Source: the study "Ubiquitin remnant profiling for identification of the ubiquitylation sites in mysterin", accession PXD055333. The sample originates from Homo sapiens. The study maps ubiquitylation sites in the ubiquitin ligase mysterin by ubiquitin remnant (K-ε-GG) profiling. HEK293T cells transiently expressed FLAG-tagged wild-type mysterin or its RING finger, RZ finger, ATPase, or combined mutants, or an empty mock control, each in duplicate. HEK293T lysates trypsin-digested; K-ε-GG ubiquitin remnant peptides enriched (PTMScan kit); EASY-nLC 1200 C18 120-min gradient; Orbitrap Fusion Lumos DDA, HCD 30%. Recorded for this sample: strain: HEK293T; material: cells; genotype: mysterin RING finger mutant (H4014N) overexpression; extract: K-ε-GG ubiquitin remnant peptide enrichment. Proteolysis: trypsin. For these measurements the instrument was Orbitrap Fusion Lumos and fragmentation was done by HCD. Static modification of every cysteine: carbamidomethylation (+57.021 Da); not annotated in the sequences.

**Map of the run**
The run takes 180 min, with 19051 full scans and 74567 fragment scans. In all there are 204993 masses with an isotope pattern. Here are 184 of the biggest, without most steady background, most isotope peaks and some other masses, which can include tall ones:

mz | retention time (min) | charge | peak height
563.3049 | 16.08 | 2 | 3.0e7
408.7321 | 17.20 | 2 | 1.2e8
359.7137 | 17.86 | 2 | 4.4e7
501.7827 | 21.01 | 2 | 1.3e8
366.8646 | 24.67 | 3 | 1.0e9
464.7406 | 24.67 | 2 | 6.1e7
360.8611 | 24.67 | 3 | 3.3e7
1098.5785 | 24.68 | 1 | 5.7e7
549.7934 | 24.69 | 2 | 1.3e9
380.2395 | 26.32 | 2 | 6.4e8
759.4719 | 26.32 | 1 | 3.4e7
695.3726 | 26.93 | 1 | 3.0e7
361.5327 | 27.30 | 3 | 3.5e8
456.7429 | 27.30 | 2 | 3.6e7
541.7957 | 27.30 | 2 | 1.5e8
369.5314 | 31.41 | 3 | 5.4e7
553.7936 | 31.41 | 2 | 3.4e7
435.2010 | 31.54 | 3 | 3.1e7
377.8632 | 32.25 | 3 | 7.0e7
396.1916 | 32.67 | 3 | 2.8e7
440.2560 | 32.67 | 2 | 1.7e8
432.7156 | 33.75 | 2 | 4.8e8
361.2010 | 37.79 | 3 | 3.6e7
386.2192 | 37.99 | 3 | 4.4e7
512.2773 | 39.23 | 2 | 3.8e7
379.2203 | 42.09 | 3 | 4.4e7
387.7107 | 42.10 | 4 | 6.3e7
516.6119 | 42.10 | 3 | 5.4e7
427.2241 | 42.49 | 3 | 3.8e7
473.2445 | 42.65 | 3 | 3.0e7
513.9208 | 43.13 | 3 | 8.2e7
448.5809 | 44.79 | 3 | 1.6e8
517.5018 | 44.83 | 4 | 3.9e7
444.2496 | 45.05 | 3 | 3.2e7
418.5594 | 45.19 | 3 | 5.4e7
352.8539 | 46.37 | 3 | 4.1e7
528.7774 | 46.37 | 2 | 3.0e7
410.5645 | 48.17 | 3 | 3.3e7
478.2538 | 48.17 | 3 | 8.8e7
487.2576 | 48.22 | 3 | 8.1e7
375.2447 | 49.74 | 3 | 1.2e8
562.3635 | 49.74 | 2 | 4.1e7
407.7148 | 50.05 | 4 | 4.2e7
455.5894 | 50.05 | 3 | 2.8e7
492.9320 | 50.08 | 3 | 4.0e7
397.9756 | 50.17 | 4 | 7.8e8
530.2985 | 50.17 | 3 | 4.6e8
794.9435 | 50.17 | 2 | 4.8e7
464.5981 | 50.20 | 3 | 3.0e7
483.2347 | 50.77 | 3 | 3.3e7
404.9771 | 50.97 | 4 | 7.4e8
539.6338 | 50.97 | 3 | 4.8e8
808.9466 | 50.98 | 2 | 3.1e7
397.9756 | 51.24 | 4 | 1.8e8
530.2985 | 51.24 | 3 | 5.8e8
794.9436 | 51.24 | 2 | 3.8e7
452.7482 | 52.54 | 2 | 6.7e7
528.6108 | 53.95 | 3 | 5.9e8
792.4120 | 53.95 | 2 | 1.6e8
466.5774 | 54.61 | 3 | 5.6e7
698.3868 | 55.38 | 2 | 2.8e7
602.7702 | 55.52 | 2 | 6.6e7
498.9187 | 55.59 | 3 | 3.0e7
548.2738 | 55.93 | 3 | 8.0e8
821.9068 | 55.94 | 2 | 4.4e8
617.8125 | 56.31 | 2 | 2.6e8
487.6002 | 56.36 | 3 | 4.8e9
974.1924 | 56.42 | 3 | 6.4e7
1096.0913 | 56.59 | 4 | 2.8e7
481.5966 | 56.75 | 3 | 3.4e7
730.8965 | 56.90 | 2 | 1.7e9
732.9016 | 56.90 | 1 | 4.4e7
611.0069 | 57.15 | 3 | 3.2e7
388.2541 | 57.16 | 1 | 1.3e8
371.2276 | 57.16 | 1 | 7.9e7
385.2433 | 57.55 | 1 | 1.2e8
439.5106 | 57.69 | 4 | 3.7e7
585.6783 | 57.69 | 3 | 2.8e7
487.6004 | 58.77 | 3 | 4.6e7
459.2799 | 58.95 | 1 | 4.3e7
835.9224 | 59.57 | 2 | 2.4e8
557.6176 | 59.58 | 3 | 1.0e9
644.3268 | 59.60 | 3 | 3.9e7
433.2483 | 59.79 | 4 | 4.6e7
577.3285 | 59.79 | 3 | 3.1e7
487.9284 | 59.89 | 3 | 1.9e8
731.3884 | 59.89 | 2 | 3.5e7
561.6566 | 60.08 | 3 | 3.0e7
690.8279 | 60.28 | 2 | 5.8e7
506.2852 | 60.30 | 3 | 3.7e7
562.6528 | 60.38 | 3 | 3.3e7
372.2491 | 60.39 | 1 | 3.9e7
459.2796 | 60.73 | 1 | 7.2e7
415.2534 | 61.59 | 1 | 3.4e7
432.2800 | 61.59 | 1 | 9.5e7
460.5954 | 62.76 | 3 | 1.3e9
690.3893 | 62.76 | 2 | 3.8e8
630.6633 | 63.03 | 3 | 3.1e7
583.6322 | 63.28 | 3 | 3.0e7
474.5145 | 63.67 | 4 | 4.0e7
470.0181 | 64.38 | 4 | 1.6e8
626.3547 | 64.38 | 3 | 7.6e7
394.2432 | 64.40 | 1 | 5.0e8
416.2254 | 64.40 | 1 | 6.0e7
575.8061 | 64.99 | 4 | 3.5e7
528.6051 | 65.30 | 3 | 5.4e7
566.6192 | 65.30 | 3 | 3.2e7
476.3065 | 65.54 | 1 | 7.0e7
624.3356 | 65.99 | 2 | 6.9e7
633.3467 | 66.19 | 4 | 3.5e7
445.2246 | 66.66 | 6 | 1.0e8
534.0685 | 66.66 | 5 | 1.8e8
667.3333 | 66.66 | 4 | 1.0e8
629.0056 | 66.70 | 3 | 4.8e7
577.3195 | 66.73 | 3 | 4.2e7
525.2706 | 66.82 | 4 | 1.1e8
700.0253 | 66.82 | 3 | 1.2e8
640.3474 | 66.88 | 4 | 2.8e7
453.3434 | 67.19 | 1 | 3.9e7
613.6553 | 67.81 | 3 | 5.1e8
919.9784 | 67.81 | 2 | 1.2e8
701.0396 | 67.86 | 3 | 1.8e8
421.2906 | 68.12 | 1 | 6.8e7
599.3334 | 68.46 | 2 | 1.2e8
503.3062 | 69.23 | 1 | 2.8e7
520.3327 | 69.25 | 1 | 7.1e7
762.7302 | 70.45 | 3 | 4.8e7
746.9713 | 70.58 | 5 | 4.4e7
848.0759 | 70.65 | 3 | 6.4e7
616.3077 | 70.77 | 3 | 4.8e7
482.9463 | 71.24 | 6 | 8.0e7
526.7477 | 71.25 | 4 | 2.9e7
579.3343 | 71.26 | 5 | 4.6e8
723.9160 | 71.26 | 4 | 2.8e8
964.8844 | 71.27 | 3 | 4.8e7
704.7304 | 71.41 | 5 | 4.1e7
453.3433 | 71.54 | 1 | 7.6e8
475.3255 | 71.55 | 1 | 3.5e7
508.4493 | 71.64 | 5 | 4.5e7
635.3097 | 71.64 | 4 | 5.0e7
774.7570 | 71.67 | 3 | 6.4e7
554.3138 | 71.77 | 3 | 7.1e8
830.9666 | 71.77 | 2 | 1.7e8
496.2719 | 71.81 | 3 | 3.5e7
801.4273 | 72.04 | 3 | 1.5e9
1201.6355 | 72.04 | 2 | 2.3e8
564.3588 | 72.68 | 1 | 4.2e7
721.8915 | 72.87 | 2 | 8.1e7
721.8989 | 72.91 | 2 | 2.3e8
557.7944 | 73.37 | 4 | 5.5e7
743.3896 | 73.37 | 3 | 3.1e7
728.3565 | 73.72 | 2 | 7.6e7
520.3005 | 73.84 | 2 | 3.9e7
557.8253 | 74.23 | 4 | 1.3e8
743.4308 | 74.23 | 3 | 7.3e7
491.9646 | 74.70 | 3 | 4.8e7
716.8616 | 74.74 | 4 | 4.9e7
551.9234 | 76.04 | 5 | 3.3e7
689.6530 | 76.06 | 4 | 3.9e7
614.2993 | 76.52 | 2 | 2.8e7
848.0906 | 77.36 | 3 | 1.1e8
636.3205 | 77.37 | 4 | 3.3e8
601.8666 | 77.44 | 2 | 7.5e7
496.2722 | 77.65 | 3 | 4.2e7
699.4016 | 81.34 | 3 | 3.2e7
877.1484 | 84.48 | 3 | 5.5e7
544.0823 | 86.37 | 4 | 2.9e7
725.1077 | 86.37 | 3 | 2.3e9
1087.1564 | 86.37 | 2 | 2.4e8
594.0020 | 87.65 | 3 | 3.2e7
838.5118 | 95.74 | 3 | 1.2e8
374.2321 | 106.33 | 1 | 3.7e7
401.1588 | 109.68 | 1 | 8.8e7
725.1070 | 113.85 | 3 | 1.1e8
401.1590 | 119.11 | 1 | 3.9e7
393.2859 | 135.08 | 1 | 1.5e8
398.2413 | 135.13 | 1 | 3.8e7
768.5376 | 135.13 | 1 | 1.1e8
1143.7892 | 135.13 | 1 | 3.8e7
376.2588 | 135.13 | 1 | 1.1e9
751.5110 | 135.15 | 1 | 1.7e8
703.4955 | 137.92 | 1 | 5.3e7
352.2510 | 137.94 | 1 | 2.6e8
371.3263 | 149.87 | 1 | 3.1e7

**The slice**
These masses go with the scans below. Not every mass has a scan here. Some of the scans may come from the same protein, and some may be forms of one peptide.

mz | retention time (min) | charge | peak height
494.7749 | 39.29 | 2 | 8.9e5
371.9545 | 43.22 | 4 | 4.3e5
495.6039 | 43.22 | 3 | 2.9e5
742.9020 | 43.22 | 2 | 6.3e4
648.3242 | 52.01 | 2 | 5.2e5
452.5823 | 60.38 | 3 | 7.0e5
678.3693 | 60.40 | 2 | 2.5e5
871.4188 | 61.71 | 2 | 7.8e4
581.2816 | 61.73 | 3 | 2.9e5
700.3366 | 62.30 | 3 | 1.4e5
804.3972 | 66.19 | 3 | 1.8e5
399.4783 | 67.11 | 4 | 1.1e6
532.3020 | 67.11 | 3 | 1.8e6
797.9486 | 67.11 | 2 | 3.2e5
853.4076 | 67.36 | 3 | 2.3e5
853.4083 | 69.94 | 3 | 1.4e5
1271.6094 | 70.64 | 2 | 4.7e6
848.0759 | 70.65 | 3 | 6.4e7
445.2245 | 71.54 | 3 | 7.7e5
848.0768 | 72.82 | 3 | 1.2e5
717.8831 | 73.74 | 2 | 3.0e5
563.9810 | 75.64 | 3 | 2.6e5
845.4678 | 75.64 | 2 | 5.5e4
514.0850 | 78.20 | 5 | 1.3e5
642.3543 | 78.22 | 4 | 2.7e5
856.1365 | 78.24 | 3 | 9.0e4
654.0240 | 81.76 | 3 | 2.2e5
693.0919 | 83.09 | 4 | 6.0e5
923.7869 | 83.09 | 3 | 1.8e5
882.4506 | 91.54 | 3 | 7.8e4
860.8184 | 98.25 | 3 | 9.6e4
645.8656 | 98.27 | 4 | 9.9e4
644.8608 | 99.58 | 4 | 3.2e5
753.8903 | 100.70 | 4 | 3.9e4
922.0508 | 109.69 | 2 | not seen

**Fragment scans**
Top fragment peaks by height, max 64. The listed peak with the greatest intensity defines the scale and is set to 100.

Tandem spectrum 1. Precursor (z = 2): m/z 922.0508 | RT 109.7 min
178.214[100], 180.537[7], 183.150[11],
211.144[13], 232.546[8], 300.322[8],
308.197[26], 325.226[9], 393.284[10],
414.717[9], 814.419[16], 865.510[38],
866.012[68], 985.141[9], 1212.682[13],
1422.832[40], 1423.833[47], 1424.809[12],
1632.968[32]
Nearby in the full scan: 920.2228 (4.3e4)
Candidates, best first: {"LPPLPLTLALGAFLNHR": "90%"}
Matched peaks: a2 at 183.150; b2 at 211.144; b3 at 308.197; y7 at 814.419; y16++ at 865.510; y16++ M+1 at 866.012; y11 at 1212.682; y13 at 1422.832; y13 M+1 at 1423.833; y15 at 1632.968

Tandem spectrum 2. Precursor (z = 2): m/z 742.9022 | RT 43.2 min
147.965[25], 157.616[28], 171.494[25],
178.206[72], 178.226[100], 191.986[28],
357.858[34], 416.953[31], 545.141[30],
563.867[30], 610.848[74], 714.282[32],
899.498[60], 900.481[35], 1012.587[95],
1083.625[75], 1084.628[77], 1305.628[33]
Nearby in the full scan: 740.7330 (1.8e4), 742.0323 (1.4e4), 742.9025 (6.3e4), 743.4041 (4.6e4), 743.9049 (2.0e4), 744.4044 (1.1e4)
Candidates, best first: {"TYHALSNLPK[GG]AR": "90%"}
Matched peaks: y10++ at 610.848; y7 at 899.498; y8 at 1012.587; y9 at 1083.625; y9 M+1 at 1084.628

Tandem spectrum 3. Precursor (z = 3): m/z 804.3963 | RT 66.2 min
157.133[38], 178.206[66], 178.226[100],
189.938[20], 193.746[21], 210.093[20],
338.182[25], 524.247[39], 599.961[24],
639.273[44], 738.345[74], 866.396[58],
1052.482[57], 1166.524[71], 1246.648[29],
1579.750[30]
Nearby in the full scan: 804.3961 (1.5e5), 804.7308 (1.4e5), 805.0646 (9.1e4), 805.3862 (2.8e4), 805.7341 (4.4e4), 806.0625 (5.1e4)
Candidates, best first: {"AIQTQQSK[GG]FVNWQVDGEYR": "90%"}
Matched peaks: a2 at 157.133; y2 at 338.182; y4 at 524.247; y5 at 639.273; y6 at 738.345; y7 at 866.396; y8 at 1052.482; y9 at 1166.524

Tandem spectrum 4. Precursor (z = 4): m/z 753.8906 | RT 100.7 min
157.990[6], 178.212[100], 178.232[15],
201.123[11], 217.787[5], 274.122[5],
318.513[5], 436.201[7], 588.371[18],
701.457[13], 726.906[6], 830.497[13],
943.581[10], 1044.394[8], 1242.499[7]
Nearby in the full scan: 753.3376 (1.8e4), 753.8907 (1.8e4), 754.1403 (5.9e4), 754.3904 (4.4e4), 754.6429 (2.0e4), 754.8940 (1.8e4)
Candidates, best first: {"DIQENDEEAVQVK[GG]EQSILELGSLLAK": "60%"}
Matched peaks: a2 at 201.123; y6 at 588.371; y7 at 701.457; y8 at 830.497; y9 at 943.581

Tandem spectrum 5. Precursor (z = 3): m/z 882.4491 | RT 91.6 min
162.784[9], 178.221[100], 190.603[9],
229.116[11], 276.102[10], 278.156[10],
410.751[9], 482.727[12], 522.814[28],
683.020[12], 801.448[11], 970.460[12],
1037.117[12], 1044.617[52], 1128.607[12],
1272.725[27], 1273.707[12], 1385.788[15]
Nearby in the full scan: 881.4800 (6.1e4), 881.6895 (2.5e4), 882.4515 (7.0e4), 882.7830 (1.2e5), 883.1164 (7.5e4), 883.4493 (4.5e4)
Candidates, best first: {"M[Oxidation]QDTSVSFGYQLDLPK[GG]ANLLFK": "60%"}
Matched peaks: b2 at 276.102; y8++ at 522.814; y8 at 1044.617; y10 at 1272.725; y11 at 1385.788

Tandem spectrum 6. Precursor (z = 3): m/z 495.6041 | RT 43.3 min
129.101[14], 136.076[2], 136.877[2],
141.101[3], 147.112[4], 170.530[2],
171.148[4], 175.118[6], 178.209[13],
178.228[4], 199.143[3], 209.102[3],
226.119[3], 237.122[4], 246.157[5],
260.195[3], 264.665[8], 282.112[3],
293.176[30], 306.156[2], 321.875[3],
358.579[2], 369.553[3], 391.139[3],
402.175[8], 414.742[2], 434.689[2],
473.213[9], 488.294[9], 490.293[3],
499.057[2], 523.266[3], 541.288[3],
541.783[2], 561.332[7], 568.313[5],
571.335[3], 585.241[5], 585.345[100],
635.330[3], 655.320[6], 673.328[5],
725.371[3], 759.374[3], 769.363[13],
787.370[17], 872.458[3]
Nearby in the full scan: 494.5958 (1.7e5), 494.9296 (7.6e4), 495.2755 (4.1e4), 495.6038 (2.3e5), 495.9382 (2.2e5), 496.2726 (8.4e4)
Candidates, best first: {"TYHALSNLPK[GG]AR": "99%"}
Matched peaks: Imm-Y at 136.076; y1 at 175.118; internal HA at 209.102; a2 at 237.122; y2 at 246.157; y4++ at 293.176; b3 at 402.175; b4 at 473.213; y3 at 488.294; y4-NH3 at 568.313; y4 at 585.345; b6-H2O at 655.320; b6 at 673.328; a7 at 759.374; b7-H2O at 769.363; b7 at 787.370

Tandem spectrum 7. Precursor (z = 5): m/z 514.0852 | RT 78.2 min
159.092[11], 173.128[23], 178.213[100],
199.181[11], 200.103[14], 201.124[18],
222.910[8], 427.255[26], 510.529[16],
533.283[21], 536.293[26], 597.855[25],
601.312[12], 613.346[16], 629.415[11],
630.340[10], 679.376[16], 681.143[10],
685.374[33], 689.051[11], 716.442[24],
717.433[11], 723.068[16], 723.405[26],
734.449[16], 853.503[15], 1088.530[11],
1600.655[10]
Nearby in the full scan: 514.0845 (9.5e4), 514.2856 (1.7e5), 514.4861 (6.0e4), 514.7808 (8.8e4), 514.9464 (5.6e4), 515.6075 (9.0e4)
Candidates, best first: {"AQSLLSTDREASIDILHSIVK[GG]R": "90%"}
Matched peaks: b2 at 200.103; y6++ at 427.255; y9++ at 597.855; y4 at 629.415; y17+++ at 685.374; y5 at 716.442; y18+++ at 723.068; y18+++ M+1 at 723.405; y6 at 853.503

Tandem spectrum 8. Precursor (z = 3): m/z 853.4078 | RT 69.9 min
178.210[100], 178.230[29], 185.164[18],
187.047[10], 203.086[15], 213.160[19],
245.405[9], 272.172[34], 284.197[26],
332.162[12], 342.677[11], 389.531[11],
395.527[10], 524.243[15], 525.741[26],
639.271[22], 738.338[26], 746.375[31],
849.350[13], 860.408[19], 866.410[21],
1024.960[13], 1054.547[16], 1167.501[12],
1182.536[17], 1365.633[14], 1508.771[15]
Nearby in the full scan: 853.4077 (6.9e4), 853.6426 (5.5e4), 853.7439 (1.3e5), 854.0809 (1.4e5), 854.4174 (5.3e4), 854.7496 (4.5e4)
Compared with scan 3, the neutral mass is about 147.03 Da heavier. Recurring here: scan 3's y4, y5 and y6.
Candidates, best first: {"M[Oxidation]AIQTQQSK[GG]FVNWQVDGEYR": "90%"}
Matched peaks: b3 at 332.162; y4 at 524.243; y5 at 639.271; y6 at 738.338

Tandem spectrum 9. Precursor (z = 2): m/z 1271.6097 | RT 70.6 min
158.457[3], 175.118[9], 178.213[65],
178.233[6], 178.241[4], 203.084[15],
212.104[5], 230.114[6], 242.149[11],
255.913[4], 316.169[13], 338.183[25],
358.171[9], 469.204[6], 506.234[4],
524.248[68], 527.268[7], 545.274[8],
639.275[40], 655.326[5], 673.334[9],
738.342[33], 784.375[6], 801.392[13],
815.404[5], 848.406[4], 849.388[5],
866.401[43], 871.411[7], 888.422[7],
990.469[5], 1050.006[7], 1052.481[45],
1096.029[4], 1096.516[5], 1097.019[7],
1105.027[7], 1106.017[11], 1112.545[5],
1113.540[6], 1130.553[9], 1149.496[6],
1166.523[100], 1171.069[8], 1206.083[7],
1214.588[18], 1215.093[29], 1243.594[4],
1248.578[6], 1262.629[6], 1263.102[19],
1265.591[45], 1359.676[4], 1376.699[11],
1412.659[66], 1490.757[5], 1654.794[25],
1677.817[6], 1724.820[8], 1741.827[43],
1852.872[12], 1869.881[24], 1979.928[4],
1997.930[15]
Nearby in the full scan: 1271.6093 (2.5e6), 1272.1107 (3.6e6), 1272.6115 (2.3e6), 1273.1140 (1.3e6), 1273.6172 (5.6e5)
Against scan 8, the neutral mass is about 16.00 Da lighter. The peaks in common include scan 8's y4, y5 and y6. Shifted by that mass: scan 8's b3 to 316.169.
Candidates, best first: {"MAIQTQQSK[GG]FVNWQVDGEYR": "99%"}
Matched peaks: y1 at 175.118; b2 at 203.084; internal QT-H2O at 212.104; internal QT at 230.114; internal IQ at 242.149; b3 at 316.169; y2 at 338.183; internal QTQ at 358.171; y4-H2O at 506.234; y4 at 524.248; b5-H2O at 527.268; b5 at 545.274; y5 at 639.275; b6-H2O at 655.326; b6 at 673.334; y6 at 738.342; b7-NH3 at 784.375; b7 at 801.392; y7 at 866.401; y13++ at 871.411; b8 at 888.422; y15-H2O++ at 990.469; y16++ at 1050.006; y8 at 1052.481; y17-H2O++ at 1105.027; b9-H2O at 1112.545; b9-NH3 at 1113.540; b9 at 1130.553; y9-NH3 at 1149.496; y9 at 1166.523; y19++ at 1206.083; y10-NH3 at 1248.578; prec-NH3++ at 1263.102; y10 at 1265.591; b11-NH3 at 1359.676; b11 at 1376.699; y11 at 1412.659; b12 at 1490.757; y12 at 1654.794; y13-NH3 at 1724.820; y13 at 1741.827; y14-NH3 at 1852.872; y14 at 1869.881; y15-H2O at 1979.928; y15 at 1997.930

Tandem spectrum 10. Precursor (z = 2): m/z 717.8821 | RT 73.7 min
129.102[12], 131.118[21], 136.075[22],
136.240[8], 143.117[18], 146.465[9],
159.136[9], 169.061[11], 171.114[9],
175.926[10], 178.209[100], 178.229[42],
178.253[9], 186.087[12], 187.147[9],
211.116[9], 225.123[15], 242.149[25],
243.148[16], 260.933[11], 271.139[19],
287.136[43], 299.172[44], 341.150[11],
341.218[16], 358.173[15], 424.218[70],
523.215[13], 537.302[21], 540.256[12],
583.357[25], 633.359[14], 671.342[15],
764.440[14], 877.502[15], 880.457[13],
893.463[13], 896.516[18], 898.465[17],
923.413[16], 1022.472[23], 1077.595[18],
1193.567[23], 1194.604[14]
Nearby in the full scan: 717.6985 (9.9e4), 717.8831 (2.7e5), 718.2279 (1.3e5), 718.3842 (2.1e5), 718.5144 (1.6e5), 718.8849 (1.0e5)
Candidates, best first: {"TGQAAELGGLLK[GG]Y": "99%"}
Matched peaks: Imm-Y at 136.075; internal QAA at 271.139; b3 at 287.136; b4-NH3 at 341.150; internal LGGL at 341.218; b4 at 358.173; y2 at 424.218; y3 at 537.302; y4-NH3 at 633.359; b7 at 671.342; y6 at 764.440; y7 at 877.502; b10-H2O at 880.457; b10 at 898.465; y9 at 1077.595

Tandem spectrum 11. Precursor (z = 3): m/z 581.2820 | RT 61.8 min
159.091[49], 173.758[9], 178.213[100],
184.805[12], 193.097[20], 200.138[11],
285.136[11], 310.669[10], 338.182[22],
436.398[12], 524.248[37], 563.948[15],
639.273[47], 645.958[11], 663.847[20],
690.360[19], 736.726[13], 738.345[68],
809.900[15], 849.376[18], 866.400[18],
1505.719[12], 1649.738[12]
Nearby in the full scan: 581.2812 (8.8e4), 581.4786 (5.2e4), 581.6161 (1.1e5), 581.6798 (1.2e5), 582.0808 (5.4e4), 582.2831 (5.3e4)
Relative to scan 3, the neutral mass is about 669.34 Da lighter. The peaks in common include that scan's y2, y4, y5, y6 and y7.
Candidates, best first: {"SK[GG]FVNWQVDGEYR": "99%"}
Matched peaks: Imm-W at 159.091; y2 at 338.182; y4 at 524.248; y5 at 639.273; b5 at 690.360; y6 at 738.345; y7-NH3 at 849.376; y7 at 866.400

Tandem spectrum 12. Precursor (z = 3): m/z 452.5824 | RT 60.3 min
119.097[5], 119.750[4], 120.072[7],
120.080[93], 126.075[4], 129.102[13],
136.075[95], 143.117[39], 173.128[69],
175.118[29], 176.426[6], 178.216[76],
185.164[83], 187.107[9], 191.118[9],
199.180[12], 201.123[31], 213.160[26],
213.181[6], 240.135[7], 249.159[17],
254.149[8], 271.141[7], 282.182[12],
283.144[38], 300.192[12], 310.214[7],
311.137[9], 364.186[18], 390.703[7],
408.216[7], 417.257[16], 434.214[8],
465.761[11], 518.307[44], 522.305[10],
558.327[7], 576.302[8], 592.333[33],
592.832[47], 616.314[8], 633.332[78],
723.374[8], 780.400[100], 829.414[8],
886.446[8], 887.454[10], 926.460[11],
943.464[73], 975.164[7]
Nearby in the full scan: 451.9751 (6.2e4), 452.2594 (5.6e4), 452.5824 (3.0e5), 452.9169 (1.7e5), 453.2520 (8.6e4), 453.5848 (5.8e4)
Candidates, best first: {"LVSLYFDTK[GG]R": "99%"}
Matched peaks: Imm-F at 120.080; Imm-Y at 136.075; internal SL-CO at 173.128; y1 at 175.118; a2 at 185.164; internal VS at 187.107; internal SL at 201.123; b2 at 213.160; b3-H2O at 282.182; internal YF-CO at 283.144; b3 at 300.192; internal YF at 311.137; internal SLY at 364.186; y5++ at 390.703; y2 at 417.257; y3 at 518.307; b5-H2O at 558.327; y4 at 633.332; y5 at 780.400; y6 at 943.464

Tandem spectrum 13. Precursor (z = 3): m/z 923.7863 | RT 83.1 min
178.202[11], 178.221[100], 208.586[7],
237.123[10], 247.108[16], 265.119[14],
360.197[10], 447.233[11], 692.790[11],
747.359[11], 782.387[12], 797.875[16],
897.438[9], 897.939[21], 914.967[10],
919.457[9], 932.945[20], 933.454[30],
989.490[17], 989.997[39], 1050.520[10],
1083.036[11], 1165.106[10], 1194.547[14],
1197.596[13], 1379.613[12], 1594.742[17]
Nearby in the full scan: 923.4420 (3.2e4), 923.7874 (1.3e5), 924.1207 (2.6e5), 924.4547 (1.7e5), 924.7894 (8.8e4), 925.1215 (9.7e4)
Candidates, best first: {"YTLNNWLATVTLGQAGM[Oxidation]HATYYHK": "90%"}
Matched peaks: a2 at 237.123; b2-H2O at 247.108; b2 at 265.119; b3-H2O at 360.197; y3 at 447.233; y6 at 782.387; y16++ at 897.438; y7 at 919.457; y17++ at 932.945; y17++ M+1 at 933.454; y18++ at 989.490; y18++ M+1 at 989.997; y10 at 1194.547; y12 at 1379.613

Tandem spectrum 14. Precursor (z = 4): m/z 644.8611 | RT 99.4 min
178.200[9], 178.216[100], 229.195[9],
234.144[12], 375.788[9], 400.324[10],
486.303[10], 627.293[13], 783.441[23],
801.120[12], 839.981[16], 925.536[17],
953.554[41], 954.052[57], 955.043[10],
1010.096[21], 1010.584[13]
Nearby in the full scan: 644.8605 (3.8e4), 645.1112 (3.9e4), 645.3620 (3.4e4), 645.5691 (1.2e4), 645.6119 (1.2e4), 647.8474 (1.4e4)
Candidates, best first: {"TGQAAELGGLLK[GG]YVRPFLNSISK": "60%"}
Matched peaks: y2 at 234.144; y12++ at 783.441; y13++ at 839.981; y16++ at 953.554; y16++ M+1 at 954.052; y17++ at 1010.096

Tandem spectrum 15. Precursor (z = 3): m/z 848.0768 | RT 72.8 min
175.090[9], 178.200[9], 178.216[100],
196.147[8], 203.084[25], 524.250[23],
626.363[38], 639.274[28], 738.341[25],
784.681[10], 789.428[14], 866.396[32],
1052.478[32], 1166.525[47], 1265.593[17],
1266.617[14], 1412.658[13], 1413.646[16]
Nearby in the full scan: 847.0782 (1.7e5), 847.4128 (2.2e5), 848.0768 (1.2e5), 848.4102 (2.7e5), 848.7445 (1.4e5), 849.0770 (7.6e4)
Same neutral mass as scan 9, at another charge, but 2 min later. Recurring here: scan 9's y4, y5, y6, y7, y8, y9, y10 and y11.
Candidates, best first: {"MAIQTQQSK[GG]FVNWQVDGEYR": "90%"}
Matched peaks: a2 at 175.090; b2 at 203.084; y4 at 524.250; y5 at 639.274; y6 at 738.341; y7 at 866.396; y8 at 1052.478; y9 at 1166.525; y10 at 1265.593; y11 at 1412.658

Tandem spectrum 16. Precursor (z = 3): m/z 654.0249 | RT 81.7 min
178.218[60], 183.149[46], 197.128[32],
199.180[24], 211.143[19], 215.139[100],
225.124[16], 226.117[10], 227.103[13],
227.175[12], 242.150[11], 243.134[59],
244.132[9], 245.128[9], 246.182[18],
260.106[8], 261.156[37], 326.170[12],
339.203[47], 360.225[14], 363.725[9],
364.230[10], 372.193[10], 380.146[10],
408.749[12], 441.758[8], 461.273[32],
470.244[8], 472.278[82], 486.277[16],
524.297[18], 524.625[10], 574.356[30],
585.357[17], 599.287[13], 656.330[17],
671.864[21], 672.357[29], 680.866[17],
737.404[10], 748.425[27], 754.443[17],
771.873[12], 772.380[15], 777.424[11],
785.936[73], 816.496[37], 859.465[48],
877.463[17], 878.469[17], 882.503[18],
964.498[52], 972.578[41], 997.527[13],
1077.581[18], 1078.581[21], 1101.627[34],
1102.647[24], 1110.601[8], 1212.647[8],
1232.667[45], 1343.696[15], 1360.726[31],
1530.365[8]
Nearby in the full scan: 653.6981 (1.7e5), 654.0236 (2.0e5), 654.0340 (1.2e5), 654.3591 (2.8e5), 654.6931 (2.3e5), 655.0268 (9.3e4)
Candidates, best first: {"ELFPIQMEGVK[GG]LTVNK": "99%"}
Matched peaks: internal PI-CO at 183.149; internal PI at 211.143; a2 at 215.139; b2-H2O at 225.124; internal IQ at 242.150; b2 at 243.134; y2-NH3 at 244.132; internal FP at 245.128; internal QM at 260.106; y2 at 261.156; internal PIQ at 339.203; y3 at 360.225; b3-H2O at 372.193; y6++ at 408.749; y4 at 461.273; internal PIQM at 470.244; y5 at 574.356; internal PIQME at 599.287; y11-H2O++ at 671.864; y11-NH3++ at 672.357; y11++ at 680.866; y12++ at 737.404; y13-NH3++ at 777.424; y13++ at 785.936; y6 at 816.496; y14++ at 859.465; y8 at 972.578; y9 at 1101.627; y10 at 1232.667; y11-NH3 at 1343.696; y11 at 1360.726

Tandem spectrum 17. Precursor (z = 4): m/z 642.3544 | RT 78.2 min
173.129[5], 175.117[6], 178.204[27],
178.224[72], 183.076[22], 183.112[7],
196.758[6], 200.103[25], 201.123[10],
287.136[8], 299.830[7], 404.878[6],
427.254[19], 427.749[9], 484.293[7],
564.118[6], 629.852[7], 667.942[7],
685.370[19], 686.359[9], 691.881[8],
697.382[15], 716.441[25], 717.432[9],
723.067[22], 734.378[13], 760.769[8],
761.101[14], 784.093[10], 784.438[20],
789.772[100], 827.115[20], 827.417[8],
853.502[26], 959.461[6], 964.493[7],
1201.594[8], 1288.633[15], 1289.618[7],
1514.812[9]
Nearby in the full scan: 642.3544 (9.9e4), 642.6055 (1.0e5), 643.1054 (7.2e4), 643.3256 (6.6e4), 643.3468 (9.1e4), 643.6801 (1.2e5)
The same neutral mass as scan 7, in a different charge state and at about the same time. Shared peaks include that scan's b2, y5, y6, y6++, y17+++ and y18+++.
Candidates, best first: {"AQSLLSTDREASIDILHSIVK[GG]R": "90%"}
Matched peaks: internal SL-CO at 173.129; y1 at 175.117; b2-NH3 at 183.076; internal SL-H2O at 183.112; b2 at 200.103; internal SL at 201.123; b3 at 287.136; y6++ at 427.254; y17+++ at 685.370; y5 at 716.441; y18+++ at 723.067; y20+++ at 789.772; y6 at 853.502

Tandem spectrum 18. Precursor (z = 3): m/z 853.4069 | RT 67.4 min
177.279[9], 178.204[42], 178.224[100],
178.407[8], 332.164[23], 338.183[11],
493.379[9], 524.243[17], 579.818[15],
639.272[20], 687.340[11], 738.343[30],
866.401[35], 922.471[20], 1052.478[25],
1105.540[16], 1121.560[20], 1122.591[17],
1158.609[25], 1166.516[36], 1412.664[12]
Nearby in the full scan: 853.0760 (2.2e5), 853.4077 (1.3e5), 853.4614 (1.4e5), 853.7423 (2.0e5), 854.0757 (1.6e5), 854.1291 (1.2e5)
The same precursor as scan 8, but 2 min earlier. The peaks in common include scan 8's b3, y4, y5 and y6.
Candidates, best first: {"M[Oxidation]AIQTQQSK[GG]FVNWQVDGEYR": "90%"}
Matched peaks: b3 at 332.164; y2 at 338.183; y4 at 524.243; y5 at 639.272; y6 at 738.343; y7 at 866.401; y8 at 1052.478; y9 at 1166.516; y11 at 1412.664

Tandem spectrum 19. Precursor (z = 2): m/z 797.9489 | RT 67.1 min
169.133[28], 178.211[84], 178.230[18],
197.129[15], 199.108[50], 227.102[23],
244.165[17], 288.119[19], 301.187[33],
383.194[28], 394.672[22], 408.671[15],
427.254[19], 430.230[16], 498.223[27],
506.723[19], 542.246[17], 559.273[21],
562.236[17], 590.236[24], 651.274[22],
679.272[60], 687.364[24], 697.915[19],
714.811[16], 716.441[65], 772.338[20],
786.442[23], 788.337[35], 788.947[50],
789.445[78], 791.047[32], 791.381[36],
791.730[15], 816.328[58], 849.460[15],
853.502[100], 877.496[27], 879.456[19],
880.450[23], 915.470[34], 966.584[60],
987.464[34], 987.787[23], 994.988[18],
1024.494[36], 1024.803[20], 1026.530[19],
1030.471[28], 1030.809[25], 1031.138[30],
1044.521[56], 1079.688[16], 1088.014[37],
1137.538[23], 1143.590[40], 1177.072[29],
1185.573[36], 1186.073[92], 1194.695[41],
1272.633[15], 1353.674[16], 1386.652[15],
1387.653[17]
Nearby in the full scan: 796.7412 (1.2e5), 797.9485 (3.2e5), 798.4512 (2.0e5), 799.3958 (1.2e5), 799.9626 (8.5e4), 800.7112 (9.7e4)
Compared with scan 17, the neutral mass is about 971.51 Da lighter. Shared peaks include scan 17's y5, y6 and y6++.
Candidates, best first: {"EASIDILHSIVK[GG]R": "99%"}
Matched peaks: b3 at 288.119; b4-H2O at 383.194; y6++ at 427.254; b5-H2O at 498.223; y11++ at 697.915; y5 at 716.441; prec-H2O++ at 788.947; prec-NH3++ at 789.445; y6 at 853.502; b8 at 879.456; y7 at 966.584; y9 at 1194.695

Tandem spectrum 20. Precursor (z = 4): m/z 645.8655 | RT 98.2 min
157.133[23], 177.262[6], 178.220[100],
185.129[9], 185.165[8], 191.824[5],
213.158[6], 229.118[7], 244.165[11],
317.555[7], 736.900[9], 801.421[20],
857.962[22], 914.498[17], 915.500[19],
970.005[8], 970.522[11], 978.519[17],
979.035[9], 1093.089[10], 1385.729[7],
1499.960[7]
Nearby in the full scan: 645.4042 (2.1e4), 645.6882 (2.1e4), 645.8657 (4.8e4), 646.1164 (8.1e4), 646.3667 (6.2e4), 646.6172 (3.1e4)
Candidates, best first: {"ALLVEVQLLESK[GG]TYHALSNLPK": "90%"}
Matched peaks: a2 at 157.133; b2 at 185.129; internal LV-CO at 185.165; internal LV at 213.158; internal VE at 229.118; y2 at 244.165; y12++ at 736.900; y13++ at 801.421; y14++ at 857.962; y15++ at 914.498; y16-NH3++ at 970.005; y16++ at 978.519; y11 at 1385.729

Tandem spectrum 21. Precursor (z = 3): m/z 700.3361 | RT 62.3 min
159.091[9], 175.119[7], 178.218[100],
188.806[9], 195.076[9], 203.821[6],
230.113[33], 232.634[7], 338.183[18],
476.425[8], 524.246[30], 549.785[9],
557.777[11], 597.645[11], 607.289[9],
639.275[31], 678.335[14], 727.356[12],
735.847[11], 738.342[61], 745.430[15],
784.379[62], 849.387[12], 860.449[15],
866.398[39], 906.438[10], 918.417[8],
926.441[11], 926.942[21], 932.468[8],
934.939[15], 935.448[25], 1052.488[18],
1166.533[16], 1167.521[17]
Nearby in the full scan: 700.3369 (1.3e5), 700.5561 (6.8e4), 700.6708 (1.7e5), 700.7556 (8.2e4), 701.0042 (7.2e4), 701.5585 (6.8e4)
Relative to scan 3, the neutral mass is about 312.18 Da lighter. Shared peaks include scan 3's y2, y4, y5, y6, y7, y8 and y9.
Candidates, best first: {"TQQSK[GG]FVNWQVDGEYR": "99%"}
Matched peaks: Imm-W at 159.091; y1 at 175.119; b2 at 230.113; y2 at 338.183; y4 at 524.246; y5 at 639.275; y6 at 738.342; y7 at 866.398; y14-H2O++ at 926.441; y14-NH3++ at 926.942; y14++ at 935.448; y8 at 1052.488; y9 at 1166.533

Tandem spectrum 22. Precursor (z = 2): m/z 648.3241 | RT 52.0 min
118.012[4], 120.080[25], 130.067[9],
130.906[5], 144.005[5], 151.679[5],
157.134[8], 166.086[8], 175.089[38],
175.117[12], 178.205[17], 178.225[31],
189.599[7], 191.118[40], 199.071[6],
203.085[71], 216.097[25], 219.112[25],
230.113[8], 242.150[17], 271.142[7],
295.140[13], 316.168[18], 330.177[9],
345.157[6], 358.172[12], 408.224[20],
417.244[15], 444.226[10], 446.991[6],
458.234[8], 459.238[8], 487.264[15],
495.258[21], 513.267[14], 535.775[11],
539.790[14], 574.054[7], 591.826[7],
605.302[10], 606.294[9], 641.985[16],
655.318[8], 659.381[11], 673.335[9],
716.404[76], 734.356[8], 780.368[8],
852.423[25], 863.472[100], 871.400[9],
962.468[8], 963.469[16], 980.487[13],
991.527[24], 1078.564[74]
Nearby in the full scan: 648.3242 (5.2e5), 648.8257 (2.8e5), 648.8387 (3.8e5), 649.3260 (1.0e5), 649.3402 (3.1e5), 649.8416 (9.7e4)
Relative to scan 9, the neutral mass is about 1246.57 Da lighter. Recurring here: that scan's b2, b3 and b6. Moved by the same mass: scan 9's y11 to 166.086 (y1 here), y12 to 408.224 (y2 here), y13 to 495.258 (y3 here).
Candidates, best first: {"MAIQTQQSK[GG]F": "99%"}
Matched peaks: Imm-F at 120.080; y1 at 166.086; a2 at 175.089; b2 at 203.085; b3 at 316.168; internal QTQ at 358.172; y2 at 408.224; b4 at 444.226; internal QSK[GG] at 458.234; y3 at 495.258; y4-H2O at 605.302; y4-NH3 at 606.294; b6-H2O at 655.318; b6 at 673.335; y5-NH3 at 734.356; y6 at 852.423; b8-NH3 at 871.400; y7-H2O at 962.468; y7-NH3 at 963.469; y7 at 980.487

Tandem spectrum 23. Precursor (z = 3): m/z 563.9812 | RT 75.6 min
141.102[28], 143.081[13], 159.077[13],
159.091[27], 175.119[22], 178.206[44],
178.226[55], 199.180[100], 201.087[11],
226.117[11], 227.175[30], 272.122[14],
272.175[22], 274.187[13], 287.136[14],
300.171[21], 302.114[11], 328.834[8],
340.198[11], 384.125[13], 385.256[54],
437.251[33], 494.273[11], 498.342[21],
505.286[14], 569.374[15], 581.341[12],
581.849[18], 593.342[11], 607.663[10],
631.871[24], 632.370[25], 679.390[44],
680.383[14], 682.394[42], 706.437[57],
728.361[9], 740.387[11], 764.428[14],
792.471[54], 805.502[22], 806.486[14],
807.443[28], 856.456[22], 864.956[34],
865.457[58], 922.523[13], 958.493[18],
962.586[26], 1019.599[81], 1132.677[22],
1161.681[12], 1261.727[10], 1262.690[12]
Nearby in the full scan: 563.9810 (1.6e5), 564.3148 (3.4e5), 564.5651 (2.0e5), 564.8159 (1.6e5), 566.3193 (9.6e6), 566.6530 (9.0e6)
Against scan 10, the neutral mass is about 255.17 Da heavier. Shared peaks include that scan's b3. Shifted by that mass: that scan's y2 to 679.390 (y4 here), y3 to 792.471 (y5 here), y6 to 1019.599 (y8 here), y7 to 1132.677 (y9 here).
Candidates, best first: {"TGQAAELGGLLK[GG]YVR": "99%"}
Matched peaks: b2 at 159.077; y1 at 175.119; internal AAE at 272.122; y2 at 274.187; b3 at 287.136; y4++ at 340.198; y3 at 437.251; y4 at 679.390; b8 at 728.361; y5 at 792.471; y7 at 962.586; y8 at 1019.599; y9 at 1132.677; y10 at 1261.727

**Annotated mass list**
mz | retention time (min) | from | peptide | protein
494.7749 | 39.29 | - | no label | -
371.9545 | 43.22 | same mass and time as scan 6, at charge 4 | TYHALSNLPK[GG]AR | PSMD11
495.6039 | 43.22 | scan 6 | TYHALSNLPK[GG]AR | PSMD11
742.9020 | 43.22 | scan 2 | TYHALSNLPK[GG]AR | PSMD11
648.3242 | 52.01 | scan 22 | MAIQTQQSK[GG]F | TOMM40
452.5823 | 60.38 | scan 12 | LVSLYFDTK[GG]R | PSMD11
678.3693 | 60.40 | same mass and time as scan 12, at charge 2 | LVSLYFDTK[GG]R | PSMD11
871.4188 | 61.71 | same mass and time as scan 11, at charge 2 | SK[GG]FVNWQVDGEYR | TOMM40
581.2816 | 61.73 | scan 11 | SK[GG]FVNWQVDGEYR | TOMM40
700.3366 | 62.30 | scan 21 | TQQSK[GG]FVNWQVDGEYR | TOMM40
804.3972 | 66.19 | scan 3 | AIQTQQSK[GG]FVNWQVDGEYR | TOMM40
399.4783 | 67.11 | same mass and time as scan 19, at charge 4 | EASIDILHSIVK[GG]R | PSMD11
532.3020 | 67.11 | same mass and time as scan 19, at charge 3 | EASIDILHSIVK[GG]R | PSMD11
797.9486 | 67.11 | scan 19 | EASIDILHSIVK[GG]R | PSMD11
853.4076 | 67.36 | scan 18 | M[Oxidation]AIQTQQSK[GG]FVNWQVDGEYR | TOMM40
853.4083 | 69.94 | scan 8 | M[Oxidation]AIQTQQSK[GG]FVNWQVDGEYR | TOMM40
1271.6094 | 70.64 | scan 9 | MAIQTQQSK[GG]FVNWQVDGEYR | TOMM40
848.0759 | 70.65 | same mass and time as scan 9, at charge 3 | MAIQTQQSK[GG]FVNWQVDGEYR | TOMM40
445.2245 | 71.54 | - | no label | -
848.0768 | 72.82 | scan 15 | MAIQTQQSK[GG]FVNWQVDGEYR | TOMM40
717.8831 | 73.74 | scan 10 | TGQAAELGGLLK[GG]Y | PSMD11
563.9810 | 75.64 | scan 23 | TGQAAELGGLLK[GG]YVR | PSMD11
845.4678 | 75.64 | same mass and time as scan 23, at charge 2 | TGQAAELGGLLK[GG]YVR | PSMD11
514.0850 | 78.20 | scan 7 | AQSLLSTDREASIDILHSIVK[GG]R | PSMD11
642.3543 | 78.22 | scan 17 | AQSLLSTDREASIDILHSIVK[GG]R | PSMD11
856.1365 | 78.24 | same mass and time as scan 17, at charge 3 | AQSLLSTDREASIDILHSIVK[GG]R | PSMD11
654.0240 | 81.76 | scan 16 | ELFPIQMEGVK[GG]LTVNK | TOMM40
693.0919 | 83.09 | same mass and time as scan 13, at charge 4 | YTLNNWLATVTLGQAGM[Oxidation]HATYYHK | TOMM40
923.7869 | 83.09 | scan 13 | YTLNNWLATVTLGQAGM[Oxidation]HATYYHK | TOMM40
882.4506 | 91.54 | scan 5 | M[Oxidation]QDTSVSFGYQLDLPK[GG]ANLLFK (uncertain) | TOMM40, if the peptide is right
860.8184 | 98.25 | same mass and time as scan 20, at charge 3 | ALLVEVQLLESK[GG]TYHALSNLPK | PSMD11
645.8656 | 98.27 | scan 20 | ALLVEVQLLESK[GG]TYHALSNLPK | PSMD11
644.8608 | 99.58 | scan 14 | TGQAAELGGLLK[GG]YVRPFLNSISK (uncertain) | PSMD11, if the peptide is right
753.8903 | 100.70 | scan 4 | DIQENDEEAVQVK[GG]EQSILELGSLLAK (uncertain) | PSMD11, if the peptide is right
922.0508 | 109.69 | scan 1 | LPPLPLTLALGAFLNHR | TOMM40

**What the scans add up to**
- Scans 1, 3, 8, 9, 11, 13, 15, 16, 18, 21 and 22: 8 peptides of Mitochondrial import receptor subunit TOM40 homolog (TOMM40, O96008). These scans cover residues 92-107, 176-195, 254-277 and 332-348 of its 361 residues. Scan 5 may belong here too.
- Scans 2, 6, 7, 10, 12, 17, 19, 20 and 23: 7 peptides of 26S proteasome non-ATPase regulatory subunit 11 (PSMD11, O00231). These scans cover residues 12-33, 60-74, 133-142 and 164-187 of its 422 residues. Scans 4 and 14 may belong here too.